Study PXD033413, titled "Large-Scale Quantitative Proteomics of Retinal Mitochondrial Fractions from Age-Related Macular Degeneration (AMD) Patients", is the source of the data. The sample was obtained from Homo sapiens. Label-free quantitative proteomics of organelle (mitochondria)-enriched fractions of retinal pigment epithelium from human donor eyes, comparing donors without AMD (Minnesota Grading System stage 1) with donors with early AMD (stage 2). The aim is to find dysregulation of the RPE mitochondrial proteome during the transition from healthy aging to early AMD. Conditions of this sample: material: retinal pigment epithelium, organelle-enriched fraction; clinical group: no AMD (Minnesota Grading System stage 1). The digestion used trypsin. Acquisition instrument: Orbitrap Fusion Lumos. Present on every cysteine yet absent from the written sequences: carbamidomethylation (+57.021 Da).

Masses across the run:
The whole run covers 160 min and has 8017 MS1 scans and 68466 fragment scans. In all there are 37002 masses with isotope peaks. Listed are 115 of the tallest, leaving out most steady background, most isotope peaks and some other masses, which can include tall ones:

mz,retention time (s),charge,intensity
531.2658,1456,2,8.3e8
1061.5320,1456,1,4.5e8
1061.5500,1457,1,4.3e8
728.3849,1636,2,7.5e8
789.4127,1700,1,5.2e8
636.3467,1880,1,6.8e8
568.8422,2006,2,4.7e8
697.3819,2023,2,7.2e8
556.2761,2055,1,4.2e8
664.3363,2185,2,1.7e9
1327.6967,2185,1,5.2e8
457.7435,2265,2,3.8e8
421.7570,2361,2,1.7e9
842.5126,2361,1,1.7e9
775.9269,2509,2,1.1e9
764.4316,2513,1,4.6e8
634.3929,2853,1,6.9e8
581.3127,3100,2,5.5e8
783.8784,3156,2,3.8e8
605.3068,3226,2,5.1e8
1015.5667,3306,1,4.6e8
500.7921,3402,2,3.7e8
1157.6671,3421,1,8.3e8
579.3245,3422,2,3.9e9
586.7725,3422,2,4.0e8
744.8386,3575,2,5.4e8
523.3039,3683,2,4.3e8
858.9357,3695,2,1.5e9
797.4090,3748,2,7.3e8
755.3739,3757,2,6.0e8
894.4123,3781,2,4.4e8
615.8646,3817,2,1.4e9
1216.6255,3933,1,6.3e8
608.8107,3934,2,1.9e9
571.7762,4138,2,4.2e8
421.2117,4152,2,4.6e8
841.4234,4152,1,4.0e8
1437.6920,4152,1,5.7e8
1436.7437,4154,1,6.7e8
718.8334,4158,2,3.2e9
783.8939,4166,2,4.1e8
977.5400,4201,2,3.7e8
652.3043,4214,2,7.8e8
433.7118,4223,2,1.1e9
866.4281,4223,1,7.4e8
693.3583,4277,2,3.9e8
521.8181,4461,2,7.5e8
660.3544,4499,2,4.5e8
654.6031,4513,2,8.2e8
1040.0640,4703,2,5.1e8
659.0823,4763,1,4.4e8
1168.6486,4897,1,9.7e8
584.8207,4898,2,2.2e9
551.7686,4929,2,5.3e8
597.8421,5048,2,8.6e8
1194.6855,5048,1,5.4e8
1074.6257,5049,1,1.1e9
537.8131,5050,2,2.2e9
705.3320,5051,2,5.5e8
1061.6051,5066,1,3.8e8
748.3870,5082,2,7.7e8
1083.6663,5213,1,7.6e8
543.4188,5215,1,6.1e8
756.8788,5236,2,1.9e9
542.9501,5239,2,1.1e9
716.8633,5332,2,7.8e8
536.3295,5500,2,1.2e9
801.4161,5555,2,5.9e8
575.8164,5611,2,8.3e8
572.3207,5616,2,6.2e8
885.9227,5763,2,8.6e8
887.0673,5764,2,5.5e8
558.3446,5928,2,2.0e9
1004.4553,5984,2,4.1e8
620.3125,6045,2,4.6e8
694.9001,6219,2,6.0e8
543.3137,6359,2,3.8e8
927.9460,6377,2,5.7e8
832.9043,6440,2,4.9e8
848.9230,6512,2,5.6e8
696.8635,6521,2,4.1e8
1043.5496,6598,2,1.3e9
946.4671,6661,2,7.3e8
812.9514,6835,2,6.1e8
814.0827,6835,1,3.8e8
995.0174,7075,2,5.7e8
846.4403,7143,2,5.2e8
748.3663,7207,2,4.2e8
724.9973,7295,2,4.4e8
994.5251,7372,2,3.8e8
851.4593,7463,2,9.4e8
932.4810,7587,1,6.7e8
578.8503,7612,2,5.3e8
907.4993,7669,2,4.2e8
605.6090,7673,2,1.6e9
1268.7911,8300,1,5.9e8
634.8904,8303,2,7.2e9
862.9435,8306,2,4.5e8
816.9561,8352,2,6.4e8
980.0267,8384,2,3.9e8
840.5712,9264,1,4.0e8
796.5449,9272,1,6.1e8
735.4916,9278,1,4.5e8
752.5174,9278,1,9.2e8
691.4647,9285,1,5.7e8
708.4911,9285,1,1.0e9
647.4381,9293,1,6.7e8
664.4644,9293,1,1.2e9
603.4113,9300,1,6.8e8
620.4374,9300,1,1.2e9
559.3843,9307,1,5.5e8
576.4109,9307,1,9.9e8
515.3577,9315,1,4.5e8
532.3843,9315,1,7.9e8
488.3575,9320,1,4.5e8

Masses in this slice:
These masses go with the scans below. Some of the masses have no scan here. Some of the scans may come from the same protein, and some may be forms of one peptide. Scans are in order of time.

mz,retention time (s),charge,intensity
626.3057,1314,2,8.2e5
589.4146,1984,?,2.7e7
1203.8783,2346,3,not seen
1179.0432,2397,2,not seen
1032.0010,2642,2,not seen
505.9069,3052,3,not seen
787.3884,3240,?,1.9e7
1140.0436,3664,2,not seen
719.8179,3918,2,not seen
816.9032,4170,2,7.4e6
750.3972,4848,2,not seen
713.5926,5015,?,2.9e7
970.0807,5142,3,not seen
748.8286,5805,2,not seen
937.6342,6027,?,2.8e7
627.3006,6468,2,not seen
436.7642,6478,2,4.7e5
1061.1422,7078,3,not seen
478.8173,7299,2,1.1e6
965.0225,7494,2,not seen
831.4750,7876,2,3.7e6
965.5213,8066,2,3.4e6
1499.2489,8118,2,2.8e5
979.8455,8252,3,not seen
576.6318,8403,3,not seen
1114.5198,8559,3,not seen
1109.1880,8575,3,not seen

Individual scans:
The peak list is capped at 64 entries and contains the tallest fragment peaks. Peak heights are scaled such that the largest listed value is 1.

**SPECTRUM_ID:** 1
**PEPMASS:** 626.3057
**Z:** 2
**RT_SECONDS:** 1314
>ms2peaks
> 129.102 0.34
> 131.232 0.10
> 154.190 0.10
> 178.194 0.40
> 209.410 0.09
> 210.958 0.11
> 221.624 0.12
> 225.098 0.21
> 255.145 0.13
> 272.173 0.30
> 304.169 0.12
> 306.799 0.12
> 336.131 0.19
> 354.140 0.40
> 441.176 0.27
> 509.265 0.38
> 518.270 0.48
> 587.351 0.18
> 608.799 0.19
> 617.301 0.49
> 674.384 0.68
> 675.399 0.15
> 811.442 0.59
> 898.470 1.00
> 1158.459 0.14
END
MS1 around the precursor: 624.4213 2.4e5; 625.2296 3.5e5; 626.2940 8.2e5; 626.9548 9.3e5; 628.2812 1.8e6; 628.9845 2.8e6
Likeliest peptide: SEHSHSTTLPR
Match confidence: very strong
Protein: Integrin beta-4 (ITGB4, P16144)
Marked peaks:
- int. HS, 225.098
- y2-NH3, 255.145
- y2, 272.173
- b3-H2O, 336.131
- b3, 354.140
- b4, 441.176
- y9-H2O²⁺, 509.265
- y9²⁺, 518.270
- y5, 587.351
- precursor-H2O²⁺, 617.301
- y6, 674.384
- y7, 811.442
- y8, 898.470

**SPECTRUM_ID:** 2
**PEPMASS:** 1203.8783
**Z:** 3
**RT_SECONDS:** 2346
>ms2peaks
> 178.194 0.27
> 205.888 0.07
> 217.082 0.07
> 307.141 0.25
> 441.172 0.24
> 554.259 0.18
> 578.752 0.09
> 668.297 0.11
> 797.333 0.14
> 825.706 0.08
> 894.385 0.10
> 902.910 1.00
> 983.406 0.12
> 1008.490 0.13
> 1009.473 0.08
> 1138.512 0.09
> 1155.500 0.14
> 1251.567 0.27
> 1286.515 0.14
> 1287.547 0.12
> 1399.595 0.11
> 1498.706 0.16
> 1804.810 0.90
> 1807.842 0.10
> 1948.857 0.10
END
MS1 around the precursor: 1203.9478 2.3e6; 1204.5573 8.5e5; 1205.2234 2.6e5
Likeliest peptide: no confident match

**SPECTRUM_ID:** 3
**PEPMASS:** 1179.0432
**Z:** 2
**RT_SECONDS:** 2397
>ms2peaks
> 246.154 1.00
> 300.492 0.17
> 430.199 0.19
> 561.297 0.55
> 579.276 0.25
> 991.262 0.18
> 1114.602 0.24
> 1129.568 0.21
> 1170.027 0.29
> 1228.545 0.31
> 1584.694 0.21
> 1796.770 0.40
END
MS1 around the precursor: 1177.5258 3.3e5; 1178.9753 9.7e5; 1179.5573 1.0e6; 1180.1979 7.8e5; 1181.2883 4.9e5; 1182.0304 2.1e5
Likeliest peptide: SGERPVTAGEEDEQVPDSIDAR
Match confidence: weak
Protein: Cytosolic iron-sulfur assembly component 2B (CIAO2B, Q9Y3D0), if the peptide is right
Marked peaks:
- y2, 246.154
- b4, 430.199
- y5, 561.297
- y10, 1129.568
- precursor-H2O²⁺, 1170.027
- b12, 1228.545
- b15, 1584.694
- b17, 1796.770

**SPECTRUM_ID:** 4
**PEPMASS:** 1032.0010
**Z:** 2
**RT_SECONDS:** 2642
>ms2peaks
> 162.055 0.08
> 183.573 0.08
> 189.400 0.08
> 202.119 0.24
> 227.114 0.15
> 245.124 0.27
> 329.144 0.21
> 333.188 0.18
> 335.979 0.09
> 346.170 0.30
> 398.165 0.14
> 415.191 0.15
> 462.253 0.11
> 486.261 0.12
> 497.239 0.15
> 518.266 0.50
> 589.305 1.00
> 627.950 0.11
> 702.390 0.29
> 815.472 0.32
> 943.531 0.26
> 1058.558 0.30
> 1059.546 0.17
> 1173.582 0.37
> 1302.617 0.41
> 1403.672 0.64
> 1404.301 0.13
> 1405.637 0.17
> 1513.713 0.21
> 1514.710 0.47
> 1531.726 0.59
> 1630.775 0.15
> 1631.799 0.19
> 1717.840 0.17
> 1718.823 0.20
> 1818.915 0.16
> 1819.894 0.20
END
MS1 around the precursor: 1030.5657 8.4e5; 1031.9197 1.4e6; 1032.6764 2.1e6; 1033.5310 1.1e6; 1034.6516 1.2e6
Likeliest peptide: SR(+0.98)TSVQTEDDQLIAGQSAR
Match confidence: very strong
Protein: Catenin alpha-1 (CTNNA1, P35221) (or a close relative)
Marked peaks:
- b2-H2O, 227.114
- b2, 245.124
- b3-NH3, 329.144
- y3, 333.188
- b3, 346.170
- b4-H2O, 415.191
- y5, 518.266
- y6, 589.305
- y7, 702.390
- y8, 815.472
- y9, 943.531
- y10, 1058.558
- y11, 1173.582
- y12, 1302.617
- y13, 1403.672
- y14-H2O, 1513.713
- y14-NH3, 1514.710
- y14, 1531.726
- y16, 1717.840

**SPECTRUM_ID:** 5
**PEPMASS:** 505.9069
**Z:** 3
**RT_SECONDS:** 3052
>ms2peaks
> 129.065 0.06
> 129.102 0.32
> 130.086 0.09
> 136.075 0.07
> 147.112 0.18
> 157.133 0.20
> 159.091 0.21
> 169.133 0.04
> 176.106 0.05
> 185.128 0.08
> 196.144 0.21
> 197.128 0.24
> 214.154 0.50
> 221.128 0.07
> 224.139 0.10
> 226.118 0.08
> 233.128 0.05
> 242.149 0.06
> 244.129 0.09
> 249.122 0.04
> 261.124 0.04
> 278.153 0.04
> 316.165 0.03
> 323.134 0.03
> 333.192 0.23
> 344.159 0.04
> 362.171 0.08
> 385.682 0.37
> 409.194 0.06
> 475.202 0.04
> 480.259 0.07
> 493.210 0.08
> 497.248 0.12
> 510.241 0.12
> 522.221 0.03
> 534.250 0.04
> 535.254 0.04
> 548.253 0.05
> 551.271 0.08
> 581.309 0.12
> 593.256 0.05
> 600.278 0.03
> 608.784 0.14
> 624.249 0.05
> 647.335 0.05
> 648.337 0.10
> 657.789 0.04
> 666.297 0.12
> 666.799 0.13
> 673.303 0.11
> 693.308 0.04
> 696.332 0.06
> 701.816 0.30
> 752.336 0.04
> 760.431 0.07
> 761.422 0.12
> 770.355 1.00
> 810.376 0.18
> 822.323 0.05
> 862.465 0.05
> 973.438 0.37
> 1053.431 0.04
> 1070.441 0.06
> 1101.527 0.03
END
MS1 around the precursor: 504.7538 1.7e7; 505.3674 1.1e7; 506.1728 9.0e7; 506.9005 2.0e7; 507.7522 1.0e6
Likeliest peptide: IADDKYNDTFWK
Match confidence: very strong
Protein: Endoplasmin (HSP90B1, P14625)
Marked peaks:
- y1-H2O, 129.102
- y1-NH3, 130.086
- immonium Y, 136.075
- y1, 147.112
- a2, 157.133
- immonium W, 159.091
- b2, 185.128
- y2-NH3, 316.165
- y2, 333.192
- y3, 480.259
- int. DDKY, 522.221
- y8²⁺, 551.271
- y4, 581.309
- y9²⁺, 608.784
- y10-NH3²⁺, 657.789
- y10²⁺, 666.297
- y10²⁺ isotope, 666.799
- y11-NH3²⁺, 693.308
- y5, 696.332
- y11²⁺, 701.816
- y6, 810.376
- y7, 973.438
- y8, 1101.527
Likely interfering peptide: QIPYTMMK/2 at m/z 506.25, with b2 242.149, y2 278.153, y3 409.194, y4 510.241, y5 673.303, y6 770.355

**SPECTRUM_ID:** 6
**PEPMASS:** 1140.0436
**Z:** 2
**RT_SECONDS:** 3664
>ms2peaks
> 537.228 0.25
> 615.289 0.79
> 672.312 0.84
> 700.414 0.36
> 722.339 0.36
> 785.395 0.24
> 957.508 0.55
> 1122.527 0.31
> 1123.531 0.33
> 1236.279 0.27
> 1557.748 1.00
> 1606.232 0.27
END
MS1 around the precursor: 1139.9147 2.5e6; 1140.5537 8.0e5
Likeliest peptide: TSGFGSGKPSEASEPCPTELLK
Match confidence: weak
Protein: Microtubule cross-linking factor 1 (MTCL1, Q9Y4B5), if the peptide is right
Marked peaks:
- b6, 537.228
- y6, 700.414
- b8, 722.339
- y8, 957.508
- y14, 1557.748

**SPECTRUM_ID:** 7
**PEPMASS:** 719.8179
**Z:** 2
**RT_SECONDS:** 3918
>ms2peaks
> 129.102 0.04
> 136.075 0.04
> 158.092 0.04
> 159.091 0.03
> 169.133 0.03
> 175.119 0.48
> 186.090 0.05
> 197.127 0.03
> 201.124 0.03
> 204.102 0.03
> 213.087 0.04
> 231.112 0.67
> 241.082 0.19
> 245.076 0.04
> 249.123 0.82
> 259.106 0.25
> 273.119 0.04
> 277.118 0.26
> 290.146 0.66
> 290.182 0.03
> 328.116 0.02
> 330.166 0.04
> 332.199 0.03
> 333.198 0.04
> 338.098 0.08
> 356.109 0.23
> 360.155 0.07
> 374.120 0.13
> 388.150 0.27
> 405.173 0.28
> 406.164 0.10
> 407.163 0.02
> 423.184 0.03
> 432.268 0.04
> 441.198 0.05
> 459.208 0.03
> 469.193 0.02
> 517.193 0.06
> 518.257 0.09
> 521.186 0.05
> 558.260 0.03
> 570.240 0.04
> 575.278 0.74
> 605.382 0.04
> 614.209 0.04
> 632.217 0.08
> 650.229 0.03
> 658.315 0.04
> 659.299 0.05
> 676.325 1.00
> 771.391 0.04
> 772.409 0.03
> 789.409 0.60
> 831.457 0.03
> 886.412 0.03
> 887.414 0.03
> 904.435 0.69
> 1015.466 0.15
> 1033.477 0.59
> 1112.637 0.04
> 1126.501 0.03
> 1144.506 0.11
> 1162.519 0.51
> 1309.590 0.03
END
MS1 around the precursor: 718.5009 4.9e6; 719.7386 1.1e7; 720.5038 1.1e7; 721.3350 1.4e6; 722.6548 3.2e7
Likeliest peptide: EFEEDLTGIDDR
Match confidence: very strong
Protein: Retinol-binding protein 1 (RBP1, P09455)
Marked peaks:
- y1-NH3, 158.092
- y1, 175.119
- int. ED, 245.076
- a2, 249.123
- b2-H2O, 259.106
- y2-NH3, 273.119
- b2, 277.118
- y2, 290.146
- int. DLT, 330.166
- int. EED-H2O, 356.109
- int. EED, 374.120
- b3-H2O, 388.150
- y3, 405.173
- b3, 406.164
- int. EDLT, 459.208
- b4-H2O, 517.193
- y4, 518.257
- int. FEED, 521.186
- y5, 575.278
- b5-H2O, 632.217
- b5, 650.229
- y6-H2O, 658.315
- y6-NH3, 659.299
- y6, 676.325
- y7, 789.409
- y8-NH3, 887.414
- y8, 904.435
- y9-H2O, 1015.466
- y9, 1033.477
- y10-H2O, 1144.506
- y10, 1162.519
- y11, 1309.590

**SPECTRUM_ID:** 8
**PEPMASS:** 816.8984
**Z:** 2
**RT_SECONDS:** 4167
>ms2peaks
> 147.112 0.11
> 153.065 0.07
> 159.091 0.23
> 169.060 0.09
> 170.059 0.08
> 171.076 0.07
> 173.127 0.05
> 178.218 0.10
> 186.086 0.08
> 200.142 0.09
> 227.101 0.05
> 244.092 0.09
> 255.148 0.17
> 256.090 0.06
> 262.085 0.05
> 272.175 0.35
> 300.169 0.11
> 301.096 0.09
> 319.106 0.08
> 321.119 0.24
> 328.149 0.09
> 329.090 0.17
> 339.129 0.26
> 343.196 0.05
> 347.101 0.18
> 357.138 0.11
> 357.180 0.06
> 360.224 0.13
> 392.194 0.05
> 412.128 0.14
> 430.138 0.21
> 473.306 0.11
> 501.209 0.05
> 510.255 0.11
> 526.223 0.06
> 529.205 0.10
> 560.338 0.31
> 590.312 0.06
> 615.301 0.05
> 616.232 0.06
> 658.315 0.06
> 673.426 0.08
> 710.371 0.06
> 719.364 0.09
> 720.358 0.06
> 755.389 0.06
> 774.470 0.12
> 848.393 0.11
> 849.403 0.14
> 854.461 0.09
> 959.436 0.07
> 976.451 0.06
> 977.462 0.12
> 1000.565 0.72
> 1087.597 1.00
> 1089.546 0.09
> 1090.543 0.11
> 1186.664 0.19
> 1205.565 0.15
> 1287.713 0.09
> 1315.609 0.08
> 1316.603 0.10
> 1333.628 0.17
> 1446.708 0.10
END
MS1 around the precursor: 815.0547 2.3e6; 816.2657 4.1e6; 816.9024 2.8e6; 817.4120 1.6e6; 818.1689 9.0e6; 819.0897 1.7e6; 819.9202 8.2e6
Likeliest peptide: LWQDLQALEMEEK
Match confidence: weak
Not ruled out: WLQDLQEENESLK at M+1 [weak]
Protein: Isoform 4 of Phosphatase and actin regulator 4 (PHACTR4, Q8IZ21-4), if the peptide is right
Marked peaks (best match):
- y1, 147.112
- immonium W, 159.091
- a2, 272.175
- b2, 300.169
- b4-NH3, 526.223
- y11-H2O²⁺, 658.315
- y7, 849.403
- y8-H2O, 959.436
- y8, 977.462
- y9, 1090.543
- y10, 1205.565
- y11-H2O, 1315.609
- y11-NH3, 1316.603
- y11, 1333.628
Likely interfering peptide: EGCTVSPETISLNVK/2 at m/z 817.41, with b3 347.101, y3 360.224, y4 473.306, y5 560.338, y6 673.426, y7 774.470, y9 1000.565, y10 1087.597, y11 1186.664, y12 1287.713

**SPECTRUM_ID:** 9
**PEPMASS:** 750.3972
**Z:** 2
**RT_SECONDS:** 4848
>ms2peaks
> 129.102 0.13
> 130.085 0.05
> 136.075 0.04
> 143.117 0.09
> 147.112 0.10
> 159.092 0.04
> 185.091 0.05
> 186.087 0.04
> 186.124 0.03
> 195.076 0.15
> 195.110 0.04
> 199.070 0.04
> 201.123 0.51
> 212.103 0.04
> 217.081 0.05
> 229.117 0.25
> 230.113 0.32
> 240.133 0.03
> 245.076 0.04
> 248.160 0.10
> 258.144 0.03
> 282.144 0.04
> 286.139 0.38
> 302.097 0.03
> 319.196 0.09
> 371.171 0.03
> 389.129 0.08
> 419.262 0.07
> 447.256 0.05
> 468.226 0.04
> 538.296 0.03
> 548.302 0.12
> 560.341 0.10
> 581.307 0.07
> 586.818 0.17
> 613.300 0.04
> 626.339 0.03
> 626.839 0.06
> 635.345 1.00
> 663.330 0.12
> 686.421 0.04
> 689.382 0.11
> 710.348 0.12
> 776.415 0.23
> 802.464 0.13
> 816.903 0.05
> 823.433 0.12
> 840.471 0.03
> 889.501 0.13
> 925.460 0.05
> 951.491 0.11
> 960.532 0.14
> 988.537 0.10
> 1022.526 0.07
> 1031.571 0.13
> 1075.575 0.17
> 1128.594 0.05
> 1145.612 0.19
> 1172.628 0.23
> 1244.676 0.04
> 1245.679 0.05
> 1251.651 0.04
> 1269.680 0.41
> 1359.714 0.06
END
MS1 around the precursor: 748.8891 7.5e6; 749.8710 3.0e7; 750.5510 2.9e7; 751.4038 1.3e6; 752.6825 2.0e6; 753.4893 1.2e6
Likeliest peptide: TQPPSWLELQATK at M+1
Match confidence: strong
Protein: Unconventional myosin-VIIa (MYO7A, Q13402)
Marked peaks:
- y1-H2O, 129.102
- y1-NH3, 130.085
- y1, 147.112
- immonium W, 159.092
- int. PS, 185.091
- int. PP, 195.110
- b2-H2O, 212.103
- b2, 230.113
- y2, 248.160
- int. PPS, 282.144
- y3, 319.196
- int. PSW, 371.171
- y4, 447.256
- int. PPSW, 468.226
- y9²⁺, 538.296
- y5, 560.341
- int. PPSWL, 581.307
- y10²⁺, 586.818
- int. PSWLE, 613.300
- y11-H2O²⁺, 626.339
- y11-H2O²⁺ isotope, 626.839
- y11²⁺, 635.345
- y6, 689.382
- int. PPSWLE, 710.348
- y7, 802.464
- y8, 988.537
- y9, 1075.575
- y10, 1172.628
- y11, 1269.680

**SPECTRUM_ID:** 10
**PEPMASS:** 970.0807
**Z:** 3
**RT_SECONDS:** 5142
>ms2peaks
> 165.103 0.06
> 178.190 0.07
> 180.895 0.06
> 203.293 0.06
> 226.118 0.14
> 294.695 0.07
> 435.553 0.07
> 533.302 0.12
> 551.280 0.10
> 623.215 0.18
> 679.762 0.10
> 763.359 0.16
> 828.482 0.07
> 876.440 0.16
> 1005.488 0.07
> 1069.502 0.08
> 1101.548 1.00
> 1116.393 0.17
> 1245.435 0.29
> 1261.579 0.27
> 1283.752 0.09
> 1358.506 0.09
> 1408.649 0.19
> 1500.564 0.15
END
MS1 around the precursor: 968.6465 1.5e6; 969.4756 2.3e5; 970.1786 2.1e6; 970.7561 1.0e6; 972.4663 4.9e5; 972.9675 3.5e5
Likeliest peptide: AMDNHSDSEEELAAFCPQLDDSTVAR
Match confidence: strong
Protein: Reticulophagy regulator 3 (RETREG3, Q86VR2)
Marked peaks:
- int. PQ, 226.118
- y5, 533.302
- y10²⁺, 551.280
- b11²⁺, 623.215
- b12²⁺, 679.762
- y7, 763.359
- y8, 876.440
- y19²⁺, 1069.502
- y10, 1101.548
- b10, 1116.393
- b11, 1245.435
- y11, 1261.579
- b12, 1358.506
- y12, 1408.649
- b14, 1500.564

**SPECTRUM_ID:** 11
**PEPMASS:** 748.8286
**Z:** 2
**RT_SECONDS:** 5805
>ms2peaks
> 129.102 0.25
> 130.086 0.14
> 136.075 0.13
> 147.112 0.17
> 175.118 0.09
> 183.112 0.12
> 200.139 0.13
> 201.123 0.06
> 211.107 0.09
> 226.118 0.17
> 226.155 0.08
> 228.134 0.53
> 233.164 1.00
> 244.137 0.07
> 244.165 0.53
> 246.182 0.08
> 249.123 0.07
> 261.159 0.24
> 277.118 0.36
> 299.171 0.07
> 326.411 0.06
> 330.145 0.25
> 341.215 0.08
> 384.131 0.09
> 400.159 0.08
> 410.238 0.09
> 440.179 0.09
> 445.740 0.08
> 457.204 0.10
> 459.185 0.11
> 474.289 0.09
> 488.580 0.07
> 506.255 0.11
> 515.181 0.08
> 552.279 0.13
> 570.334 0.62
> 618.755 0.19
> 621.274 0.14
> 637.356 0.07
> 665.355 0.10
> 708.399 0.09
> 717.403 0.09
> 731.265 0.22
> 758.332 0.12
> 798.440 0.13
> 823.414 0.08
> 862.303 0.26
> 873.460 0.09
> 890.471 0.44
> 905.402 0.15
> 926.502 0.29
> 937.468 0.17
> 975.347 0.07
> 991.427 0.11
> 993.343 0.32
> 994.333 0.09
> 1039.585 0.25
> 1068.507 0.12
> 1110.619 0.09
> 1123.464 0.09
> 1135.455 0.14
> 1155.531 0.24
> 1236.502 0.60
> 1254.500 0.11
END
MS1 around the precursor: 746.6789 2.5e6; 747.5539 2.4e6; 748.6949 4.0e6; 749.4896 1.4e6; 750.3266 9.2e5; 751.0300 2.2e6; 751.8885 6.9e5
Likeliest peptide: FITDDFHDMMPK
Match confidence: very strong
Protein: Endoplasmin (HSP90B1, P14625)
Marked peaks:
- y1-H2O, 129.102
- y1-NH3, 130.086
- y1, 147.112
- y2-H2O, 226.155
- a2, 233.164
- y2, 244.165
- b2, 261.159
- int. HDM, 384.131
- int. DFH, 400.159
- y10²⁺, 618.755
- y5, 621.274
- y6, 758.332
- y7, 905.402
- y9, 1135.455
- y10, 1236.502

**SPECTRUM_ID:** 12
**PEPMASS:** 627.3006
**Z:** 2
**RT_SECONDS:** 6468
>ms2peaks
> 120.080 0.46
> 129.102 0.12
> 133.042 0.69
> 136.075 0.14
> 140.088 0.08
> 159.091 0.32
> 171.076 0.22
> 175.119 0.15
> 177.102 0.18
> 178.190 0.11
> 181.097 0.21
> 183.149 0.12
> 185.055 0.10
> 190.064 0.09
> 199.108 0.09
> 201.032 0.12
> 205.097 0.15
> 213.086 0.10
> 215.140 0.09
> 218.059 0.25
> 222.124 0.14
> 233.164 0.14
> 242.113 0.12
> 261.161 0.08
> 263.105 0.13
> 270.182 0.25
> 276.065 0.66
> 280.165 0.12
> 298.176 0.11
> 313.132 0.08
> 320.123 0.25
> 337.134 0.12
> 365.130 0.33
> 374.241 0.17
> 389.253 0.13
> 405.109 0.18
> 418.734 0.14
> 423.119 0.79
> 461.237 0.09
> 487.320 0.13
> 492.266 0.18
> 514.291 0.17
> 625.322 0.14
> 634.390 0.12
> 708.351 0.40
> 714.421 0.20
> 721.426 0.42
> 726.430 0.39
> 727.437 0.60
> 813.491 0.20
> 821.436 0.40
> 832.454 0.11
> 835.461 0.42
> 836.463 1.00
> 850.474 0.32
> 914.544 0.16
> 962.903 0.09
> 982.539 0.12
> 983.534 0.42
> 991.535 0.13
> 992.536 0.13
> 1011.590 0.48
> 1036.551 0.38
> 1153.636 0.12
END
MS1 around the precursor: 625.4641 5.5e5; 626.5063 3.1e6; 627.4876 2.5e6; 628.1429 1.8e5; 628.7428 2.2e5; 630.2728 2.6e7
Likeliest peptide: GCWESFLNLK
Match confidence: very strong
Protein: Ankyrin repeat and IBR domain-containing protein 1 (ANKIB1, Q9P2G1)
Marked peaks:
- immonium F, 120.080
- y1-H2O, 129.102
- immonium C(cam), 133.042
- immonium W, 159.091
- a2, 190.064
- b2, 218.059
- y3, 374.241
- y4, 487.320
- y5, 634.390
- y6, 721.426
- y7-H2O, 832.454
- y7, 850.474
- y8, 1036.551
Likely interfering peptide: VGIFPISYVEK/2 at m/z 626.35, with b3 270.182, y5 625.322, b7 714.421, y7 835.461

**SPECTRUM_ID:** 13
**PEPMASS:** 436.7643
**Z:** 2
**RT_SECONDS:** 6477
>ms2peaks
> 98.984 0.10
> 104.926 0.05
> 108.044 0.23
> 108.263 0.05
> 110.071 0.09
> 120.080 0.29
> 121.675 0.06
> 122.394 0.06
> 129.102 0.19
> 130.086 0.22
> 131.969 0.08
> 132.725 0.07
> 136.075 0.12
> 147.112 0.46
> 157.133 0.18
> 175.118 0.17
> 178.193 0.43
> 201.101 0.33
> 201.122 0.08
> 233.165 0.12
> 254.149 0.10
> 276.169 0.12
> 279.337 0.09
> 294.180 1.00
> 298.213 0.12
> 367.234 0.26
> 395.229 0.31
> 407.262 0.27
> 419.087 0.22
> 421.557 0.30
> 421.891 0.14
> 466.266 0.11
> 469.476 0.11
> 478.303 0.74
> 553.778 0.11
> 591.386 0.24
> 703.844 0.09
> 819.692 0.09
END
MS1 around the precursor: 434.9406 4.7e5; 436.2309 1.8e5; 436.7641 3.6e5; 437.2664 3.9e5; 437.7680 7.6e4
Likeliest peptide: none found

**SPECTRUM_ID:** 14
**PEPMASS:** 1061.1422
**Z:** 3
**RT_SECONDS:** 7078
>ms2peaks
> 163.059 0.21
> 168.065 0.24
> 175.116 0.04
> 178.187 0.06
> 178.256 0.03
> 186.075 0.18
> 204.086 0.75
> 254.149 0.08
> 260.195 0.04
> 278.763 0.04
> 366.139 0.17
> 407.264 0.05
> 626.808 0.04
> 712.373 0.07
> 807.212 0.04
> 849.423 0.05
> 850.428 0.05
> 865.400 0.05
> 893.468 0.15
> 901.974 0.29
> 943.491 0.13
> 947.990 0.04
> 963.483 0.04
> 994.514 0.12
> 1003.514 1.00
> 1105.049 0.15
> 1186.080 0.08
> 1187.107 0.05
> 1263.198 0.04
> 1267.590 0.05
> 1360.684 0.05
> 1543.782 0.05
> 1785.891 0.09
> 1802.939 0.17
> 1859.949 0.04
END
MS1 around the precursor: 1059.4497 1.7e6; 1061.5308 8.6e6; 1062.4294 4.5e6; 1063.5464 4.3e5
Likeliest peptide: LSALDNLLN(+1378.48)HSSMFLK
Match confidence: strong
Protein: Hypoxia up-regulated protein 1 (HYOU1, Q9Y4L1)
Marked peaks:
- HexNAc-2H2O oxonium, 168.065
- HexNAc-H2O oxonium, 186.075
- HexNAc oxonium, 204.086
- b3-H2O, 254.149
- y2, 260.195
- HexHexNAc oxonium, 366.139
- y3, 407.264
- y6, 712.373
- y7, 849.423
- y7 isotope, 850.428
- Y0²⁺, 901.974
- y8, 963.483
- Y1²⁺, 1003.514
- Y2²⁺, 1105.049
- Y3²⁺, 1186.080
- b14, 1543.782
- Y0, 1802.939

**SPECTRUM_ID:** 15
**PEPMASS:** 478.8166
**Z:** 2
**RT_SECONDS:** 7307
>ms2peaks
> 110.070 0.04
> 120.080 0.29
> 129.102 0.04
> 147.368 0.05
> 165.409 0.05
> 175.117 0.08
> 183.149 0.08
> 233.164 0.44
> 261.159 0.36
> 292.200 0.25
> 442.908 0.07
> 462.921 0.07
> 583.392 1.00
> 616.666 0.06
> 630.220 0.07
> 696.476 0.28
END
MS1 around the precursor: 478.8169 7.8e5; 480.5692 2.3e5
Likeliest peptide: FLLPIVVR
Match confidence: strong
Protein: Serine/threonine-protein phosphatase 4 regulatory subunit 1 (PPP4R1, Q8TF05)
Marked peaks:
- immonium F, 120.080
- y1, 175.117
- a2, 233.164
- b2, 261.159
- y5²⁺, 292.200
- y5, 583.392
- y6, 696.476

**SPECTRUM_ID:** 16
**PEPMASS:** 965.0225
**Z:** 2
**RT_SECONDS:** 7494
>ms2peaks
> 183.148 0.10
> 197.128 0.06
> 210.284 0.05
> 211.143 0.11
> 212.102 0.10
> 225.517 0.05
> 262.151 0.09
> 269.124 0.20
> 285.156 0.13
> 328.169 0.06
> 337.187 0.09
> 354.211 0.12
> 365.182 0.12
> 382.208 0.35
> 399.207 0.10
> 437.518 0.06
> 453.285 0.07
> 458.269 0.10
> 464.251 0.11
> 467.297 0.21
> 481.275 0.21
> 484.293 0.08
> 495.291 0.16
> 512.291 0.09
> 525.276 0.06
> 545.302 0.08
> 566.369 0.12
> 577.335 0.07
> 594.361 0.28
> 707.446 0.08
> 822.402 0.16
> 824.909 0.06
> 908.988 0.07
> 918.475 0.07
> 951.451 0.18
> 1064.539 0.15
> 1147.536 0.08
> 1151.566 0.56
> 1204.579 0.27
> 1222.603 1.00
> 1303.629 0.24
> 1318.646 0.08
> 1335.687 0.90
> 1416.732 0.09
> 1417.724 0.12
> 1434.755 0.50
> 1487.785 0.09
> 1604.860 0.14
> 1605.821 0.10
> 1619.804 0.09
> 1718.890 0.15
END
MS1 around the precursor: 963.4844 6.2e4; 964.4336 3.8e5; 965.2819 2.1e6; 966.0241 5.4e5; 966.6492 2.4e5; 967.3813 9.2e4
Likeliest peptide: LPNGLVIASLENYSPVSR
Match confidence: very strong
Protein: Cytochrome b-c1 complex subunit 2, mitochondrial (UQCRC2, P22695)
Marked peaks:
- a2, 183.148
- int. PV, 197.128
- b2, 211.143
- int. PN, 212.102
- y2, 262.151
- int. PNG, 269.124
- int. NGL, 285.156
- a4, 354.211
- b4-NH3, 365.182
- b4, 382.208
- y4, 458.269
- a5, 467.297
- int. PNGLV, 481.275
- b5, 495.291
- y5, 545.302
- a6, 566.369
- b6-NH3, 577.335
- b6, 594.361
- b7, 707.446
- y7, 822.402
- y8, 951.451
- y9, 1064.539
- y10, 1151.566
- y11, 1222.603
- y12, 1335.687
- y13-NH3, 1417.724
- y13, 1434.755
- y15, 1604.860
- y16, 1718.890

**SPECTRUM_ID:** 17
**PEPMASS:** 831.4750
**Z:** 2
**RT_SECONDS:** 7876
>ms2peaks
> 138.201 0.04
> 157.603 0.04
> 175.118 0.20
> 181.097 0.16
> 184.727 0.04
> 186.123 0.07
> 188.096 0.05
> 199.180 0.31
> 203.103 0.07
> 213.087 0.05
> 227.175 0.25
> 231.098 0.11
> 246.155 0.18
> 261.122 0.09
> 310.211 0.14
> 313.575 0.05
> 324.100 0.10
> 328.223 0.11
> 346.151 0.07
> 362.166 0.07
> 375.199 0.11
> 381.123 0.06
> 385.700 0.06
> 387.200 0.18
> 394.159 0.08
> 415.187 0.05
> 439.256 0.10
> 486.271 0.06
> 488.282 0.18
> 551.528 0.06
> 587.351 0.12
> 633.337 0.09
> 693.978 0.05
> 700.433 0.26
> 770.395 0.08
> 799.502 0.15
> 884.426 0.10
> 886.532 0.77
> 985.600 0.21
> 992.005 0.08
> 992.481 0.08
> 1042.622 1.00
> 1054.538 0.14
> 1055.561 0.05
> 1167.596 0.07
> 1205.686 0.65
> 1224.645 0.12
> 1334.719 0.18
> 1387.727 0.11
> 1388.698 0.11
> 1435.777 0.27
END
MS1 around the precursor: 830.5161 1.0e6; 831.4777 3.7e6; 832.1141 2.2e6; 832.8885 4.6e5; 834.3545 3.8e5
Likeliest peptide: LLTEYGVSVLVLEAR
Match confidence: very strong
Protein: Amine oxidase [flavin-containing] A (MAOA, P21397)
Marked peaks:
- y1, 175.118
- a2, 199.180
- int. TE-CO, 203.103
- int. TE-H2O, 213.087
- b2, 227.175
- int. TE, 231.098
- y2, 246.155
- b3-H2O, 310.211
- b3, 328.223
- y3, 375.199
- int. TEY, 394.159
- b4-H2O, 439.256
- y4, 488.282
- y5, 587.351
- y6, 700.433
- y7, 799.502
- y8, 886.532
- y9, 985.600
- y10, 1042.622
- y11, 1205.686
- y12, 1334.719
- y13, 1435.777
Likely interfering peptide: YCGKPYTYAYGLGLNHFVPDR/3 at m/z 831.06, with b2 324.100, b3 381.123, y3 387.200, y5 633.337, y6 770.395, y9 1054.538, y11 1224.645

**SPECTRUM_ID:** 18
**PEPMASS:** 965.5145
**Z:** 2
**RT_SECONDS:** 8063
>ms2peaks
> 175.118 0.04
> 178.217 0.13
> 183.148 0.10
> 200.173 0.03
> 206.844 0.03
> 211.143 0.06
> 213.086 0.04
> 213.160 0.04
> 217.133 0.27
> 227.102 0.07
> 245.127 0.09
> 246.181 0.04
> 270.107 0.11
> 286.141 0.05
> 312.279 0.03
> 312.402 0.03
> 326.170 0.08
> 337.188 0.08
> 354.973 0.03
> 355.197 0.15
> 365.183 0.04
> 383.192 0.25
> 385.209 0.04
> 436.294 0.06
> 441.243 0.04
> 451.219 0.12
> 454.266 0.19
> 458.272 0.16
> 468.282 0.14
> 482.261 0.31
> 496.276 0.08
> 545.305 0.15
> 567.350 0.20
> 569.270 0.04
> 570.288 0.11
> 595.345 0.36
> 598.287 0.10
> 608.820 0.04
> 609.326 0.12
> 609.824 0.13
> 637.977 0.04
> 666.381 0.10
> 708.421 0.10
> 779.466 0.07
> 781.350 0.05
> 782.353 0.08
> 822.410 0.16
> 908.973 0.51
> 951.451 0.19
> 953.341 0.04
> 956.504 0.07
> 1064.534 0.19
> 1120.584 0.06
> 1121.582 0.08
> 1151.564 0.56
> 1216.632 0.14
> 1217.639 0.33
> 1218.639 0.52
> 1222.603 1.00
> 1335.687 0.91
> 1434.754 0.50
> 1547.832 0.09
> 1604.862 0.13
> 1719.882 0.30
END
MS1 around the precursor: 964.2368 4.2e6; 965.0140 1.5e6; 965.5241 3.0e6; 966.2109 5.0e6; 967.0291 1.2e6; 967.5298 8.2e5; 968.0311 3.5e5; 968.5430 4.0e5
Compared with scan 16, the neutral mass is about 0.98 Da heavier. Recurring here: scan 16's y7, y8, y9, y10, y11, y12, y13 and y15. Shifted by that mass: scan 16's b4 to 383.192, b5 to 496.276, b6 to 595.345, b7 to 708.421, y16 to 1719.882.
Likeliest peptide: LPN(+0.98)GLVIASLENYSPVSR
Match confidence: very strong
Protein: Cytochrome b-c1 complex subunit 2, mitochondrial (UQCRC2, P22695)
Marked peaks:
- y1, 175.118
- a2, 183.148
- b2, 211.143
- int. PN(+0.98), 213.086
- int. LV, 213.160
- y2-NH3, 245.127
- int. PN(+0.98)G, 270.107
- int. N(+0.98)GL, 286.141
- b3, 326.170
- a4, 355.197
- b4-H2O, 365.183
- b4, 383.192
- int. N(+0.98)GLV, 385.209
- y4-NH3, 441.243
- y4, 458.272
- a5, 468.282
- int. PN(+0.98)GLV, 482.261
- b5, 496.276
- y5, 545.305
- a6, 567.350
- b6, 595.345
- b7, 708.421
- b8, 779.466
- y7, 822.410
- y17²⁺, 908.973
- y8, 951.451
- precursor-H2O²⁺, 956.504
- y9, 1064.534
- y10, 1151.564
- y11, 1222.603
- y12, 1335.687
- y13, 1434.754
- y14, 1547.832
- y15, 1604.862
- y16, 1719.882

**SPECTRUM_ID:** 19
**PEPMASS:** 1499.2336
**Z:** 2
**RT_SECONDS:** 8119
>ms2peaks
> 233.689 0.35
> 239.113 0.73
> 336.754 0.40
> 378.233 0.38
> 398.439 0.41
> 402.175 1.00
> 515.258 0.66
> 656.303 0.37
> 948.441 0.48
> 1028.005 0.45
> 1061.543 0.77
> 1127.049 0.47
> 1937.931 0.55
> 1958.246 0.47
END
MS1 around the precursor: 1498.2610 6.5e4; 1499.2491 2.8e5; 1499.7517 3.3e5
Likeliest peptide: THYIVGYNLPSYEYLYNLGDQYALK
Match confidence: weak
Protein: Dolichyl-diphosphooligosaccharide--protein glycosyltransferase subunit 1 (RPN1, P04843), if the peptide is right
Marked peaks:
- b2, 239.113
- b3, 402.175
- b4, 515.258
- b8, 948.441
- b9, 1061.543

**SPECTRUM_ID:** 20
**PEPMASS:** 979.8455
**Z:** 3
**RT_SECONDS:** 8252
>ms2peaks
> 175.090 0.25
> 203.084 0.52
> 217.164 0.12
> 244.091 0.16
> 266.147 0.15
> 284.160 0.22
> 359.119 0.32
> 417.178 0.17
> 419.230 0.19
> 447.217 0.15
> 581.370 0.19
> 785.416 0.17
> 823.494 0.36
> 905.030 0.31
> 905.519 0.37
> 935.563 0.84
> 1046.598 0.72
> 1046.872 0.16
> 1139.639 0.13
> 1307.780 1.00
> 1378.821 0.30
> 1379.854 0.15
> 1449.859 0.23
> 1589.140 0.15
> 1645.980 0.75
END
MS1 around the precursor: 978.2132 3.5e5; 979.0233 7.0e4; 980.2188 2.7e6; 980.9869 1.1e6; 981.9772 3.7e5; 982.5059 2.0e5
Likeliest peptide: MAVDQDWPSVYPVAAPFKPSAVPLPVR
Match confidence: strong
Protein: Small ribosomal subunit protein mS35 (MRPS35, P82673)
Marked peaks:
- a2, 175.090
- b2, 203.084
- int. DQ, 244.091
- int. PSV-H2O, 266.147
- int. PSV, 284.160
- int. DQD, 359.119
- b4, 417.178
- y5, 581.370
- y16²⁺, 823.494
- y17²⁺, 905.030
- y9, 935.563
- y20²⁺, 1046.598
- y21²⁺, 1139.639
- y12, 1307.780
- y13, 1378.821
- y14, 1449.859
- y16, 1645.980

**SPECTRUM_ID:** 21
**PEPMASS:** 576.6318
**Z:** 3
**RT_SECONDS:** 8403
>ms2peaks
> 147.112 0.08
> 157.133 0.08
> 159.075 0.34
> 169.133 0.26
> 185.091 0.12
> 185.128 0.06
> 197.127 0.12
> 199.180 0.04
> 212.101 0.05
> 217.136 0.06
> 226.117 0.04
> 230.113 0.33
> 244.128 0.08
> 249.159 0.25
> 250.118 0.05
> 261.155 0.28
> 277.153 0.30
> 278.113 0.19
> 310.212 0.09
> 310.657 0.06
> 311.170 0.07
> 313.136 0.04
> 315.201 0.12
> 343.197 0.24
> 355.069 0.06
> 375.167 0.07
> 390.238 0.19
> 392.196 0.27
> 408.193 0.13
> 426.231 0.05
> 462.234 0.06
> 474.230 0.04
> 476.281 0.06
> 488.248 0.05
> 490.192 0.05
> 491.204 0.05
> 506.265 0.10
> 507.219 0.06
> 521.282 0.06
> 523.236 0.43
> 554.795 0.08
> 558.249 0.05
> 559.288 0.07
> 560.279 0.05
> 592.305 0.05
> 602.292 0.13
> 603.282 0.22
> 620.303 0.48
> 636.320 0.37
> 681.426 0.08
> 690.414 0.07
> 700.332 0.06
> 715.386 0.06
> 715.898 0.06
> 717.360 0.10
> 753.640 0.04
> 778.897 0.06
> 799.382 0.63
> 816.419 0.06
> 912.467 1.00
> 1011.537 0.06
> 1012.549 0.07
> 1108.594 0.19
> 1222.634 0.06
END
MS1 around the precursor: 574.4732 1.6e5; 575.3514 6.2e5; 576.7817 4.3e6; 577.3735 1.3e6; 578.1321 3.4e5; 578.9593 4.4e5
Likeliest peptide: SAAIYNPVIYIMMNK
Match confidence: very strong
Protein: Rhodopsin (RHO, P08100)
Marked peaks:
- y1, 147.112
- int. AI-CO, 157.133
- b2, 159.075
- int. PV-CO, 169.133
- int. AI, 185.128
- int. PV, 197.127
- b3-H2O, 212.101
- b3, 230.113
- y2-NH3, 244.128
- int. IY-CO, 249.159
- int. YN-CO, 250.118
- y2, 261.155
- int. IY, 277.153
- int. YN, 278.113
- int. PVI, 310.212
- int. NPV, 311.170
- a4, 315.201
- b4, 343.197
- y3-NH3, 375.167
- int. IYI, 390.238
- y3, 392.196
- int. YIM, 408.193
- int. AIYN, 462.234
- int. YNPV, 474.230
- b5-H2O, 488.248
- b5, 506.265
- int. IYIM, 521.282
- y4, 523.236
- y9²⁺, 554.795
- a6, 592.305
- b6-H2O, 602.292
- b6-NH3, 603.282
- b6, 620.303
- y5, 636.320
- b7-NH3, 700.332
- b7, 717.360
- y6, 799.382
- b8, 816.419
- y7, 912.467
- y8, 1011.537
- y8 isotope, 1012.549
- y9, 1108.594
- y10, 1222.634

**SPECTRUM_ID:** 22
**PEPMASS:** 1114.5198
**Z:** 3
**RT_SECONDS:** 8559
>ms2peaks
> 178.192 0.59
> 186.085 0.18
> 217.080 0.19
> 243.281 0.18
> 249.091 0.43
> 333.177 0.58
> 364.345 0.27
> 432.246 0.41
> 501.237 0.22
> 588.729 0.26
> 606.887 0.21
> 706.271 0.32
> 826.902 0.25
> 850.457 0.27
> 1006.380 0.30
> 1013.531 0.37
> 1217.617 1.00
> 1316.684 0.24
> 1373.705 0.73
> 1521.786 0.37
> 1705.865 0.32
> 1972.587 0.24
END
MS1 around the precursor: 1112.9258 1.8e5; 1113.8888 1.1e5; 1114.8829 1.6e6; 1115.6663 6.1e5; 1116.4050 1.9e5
Likeliest peptide: M(+15.99)TEAQEDGQSTSELIGQFGVGFYSAFLVADK
Match confidence: strong
Protein: Endoplasmin (HSP90B1, P14625)
Marked peaks:
- b2, 249.091
- y3, 333.177
- y4, 432.246
- b6, 706.271
- b9, 1006.380
- y9, 1013.531
- y11, 1217.617
- y12, 1316.684
- y13, 1373.705
- y16, 1705.865

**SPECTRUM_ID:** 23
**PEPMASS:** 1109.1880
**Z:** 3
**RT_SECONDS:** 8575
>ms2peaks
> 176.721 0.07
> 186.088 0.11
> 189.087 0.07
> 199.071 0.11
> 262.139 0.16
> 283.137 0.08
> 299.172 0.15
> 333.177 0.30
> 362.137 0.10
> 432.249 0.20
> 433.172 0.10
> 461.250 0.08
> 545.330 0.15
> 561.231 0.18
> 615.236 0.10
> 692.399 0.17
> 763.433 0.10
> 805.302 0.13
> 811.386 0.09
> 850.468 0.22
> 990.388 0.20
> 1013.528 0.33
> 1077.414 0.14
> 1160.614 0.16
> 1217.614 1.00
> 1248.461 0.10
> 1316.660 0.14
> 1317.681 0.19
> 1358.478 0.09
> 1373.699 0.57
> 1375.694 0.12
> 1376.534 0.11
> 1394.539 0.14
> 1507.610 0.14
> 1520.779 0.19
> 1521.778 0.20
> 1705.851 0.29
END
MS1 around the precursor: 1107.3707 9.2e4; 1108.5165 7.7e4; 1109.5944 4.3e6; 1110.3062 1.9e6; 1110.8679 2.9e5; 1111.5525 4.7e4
Relative to scan 22, this peptide measures about 16.00 Da lighter. Recurring here: scan 22's y3, y4, y9, y11, y13 and y16. Moved by the same mass: scan 22's b9 to 990.388.
Likeliest peptide: MTEAQEDGQSTSELIGQFGVGFYSAFLVADK
Match confidence: very strong
Protein: Endoplasmin (HSP90B1, P14625)
Marked peaks:
- int. GQ, 186.088
- int. ST, 189.087
- y2, 262.139
- int. IGQ, 299.172
- y3, 333.177
- b3, 362.137
- y4, 432.249
- b4, 433.172
- y5, 545.330
- b5, 561.231
- y6, 692.399
- y7, 763.433
- b7, 805.302
- y8, 850.468
- b9, 990.388
- y9, 1013.528
- b10, 1077.414
- y10, 1160.614
- y11, 1217.614
- b12-NH3, 1248.461
- y13, 1373.699
- b13-H2O, 1376.534
- b13, 1394.539
- b14, 1507.610
- y14, 1520.779
- y14 isotope, 1521.778
- y16, 1705.851

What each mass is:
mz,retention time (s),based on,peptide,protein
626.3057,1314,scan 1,SEHSHSTTLPR,ITGB4
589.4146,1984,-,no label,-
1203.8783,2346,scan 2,no label,-
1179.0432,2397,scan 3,SGERPVTAGEEDEQVPDSIDAR (uncertain),"CIAO2B, if the peptide is right"
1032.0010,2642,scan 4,SR(+0.98)TSVQTEDDQLIAGQSAR,CTNNA1 (or a close relative)
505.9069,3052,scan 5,IADDKYNDTFWK,HSP90B1
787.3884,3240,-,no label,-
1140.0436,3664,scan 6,TSGFGSGKPSEASEPCPTELLK (uncertain),"MTCL1, if the peptide is right"
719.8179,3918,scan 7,EFEEDLTGIDDR,RBP1
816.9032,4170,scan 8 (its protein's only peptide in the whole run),LWQDLQALEMEEK (uncertain),"PHACTR4, if the peptide is right (rests on one peptide)"
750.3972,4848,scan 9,TQPPSWLELQATK at M+1,MYO7A
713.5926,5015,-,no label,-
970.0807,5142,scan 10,AMDNHSDSEEELAAFCPQLDDSTVAR,RETREG3
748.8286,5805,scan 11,FITDDFHDMMPK,HSP90B1
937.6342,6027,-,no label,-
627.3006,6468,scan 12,GCWESFLNLK,ANKIB1
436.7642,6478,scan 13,no label,-
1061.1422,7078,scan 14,LSALDNLLN(+1378.48)HSSMFLK,HYOU1
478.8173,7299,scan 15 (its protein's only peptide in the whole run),FLLPIVVR,PPP4R1 (rests on one peptide)
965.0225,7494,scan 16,LPNGLVIASLENYSPVSR,UQCRC2
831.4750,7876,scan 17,LLTEYGVSVLVLEAR,MAOA
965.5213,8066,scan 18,LPN(+0.98)GLVIASLENYSPVSR,UQCRC2
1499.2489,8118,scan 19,THYIVGYNLPSYEYLYNLGDQYALK (uncertain),"RPN1, if the peptide is right"
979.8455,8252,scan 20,MAVDQDWPSVYPVAAPFKPSAVPLPVR,MRPS35
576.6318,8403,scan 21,SAAIYNPVIYIMMNK,RHO
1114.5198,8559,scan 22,M(+15.99)TEAQEDGQSTSELIGQFGVGFYSAFLVADK,HSP90B1
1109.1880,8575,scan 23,MTEAQEDGQSTSELIGQFGVGFYSAFLVADK,HSP90B1

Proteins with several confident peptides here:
- Scans 5, 11, 22 and 23: 3 peptides of Endoplasmin (HSP90B1, P14625). These scans cover residues 178-208, 417-428 and 475-486 of its 803 residues.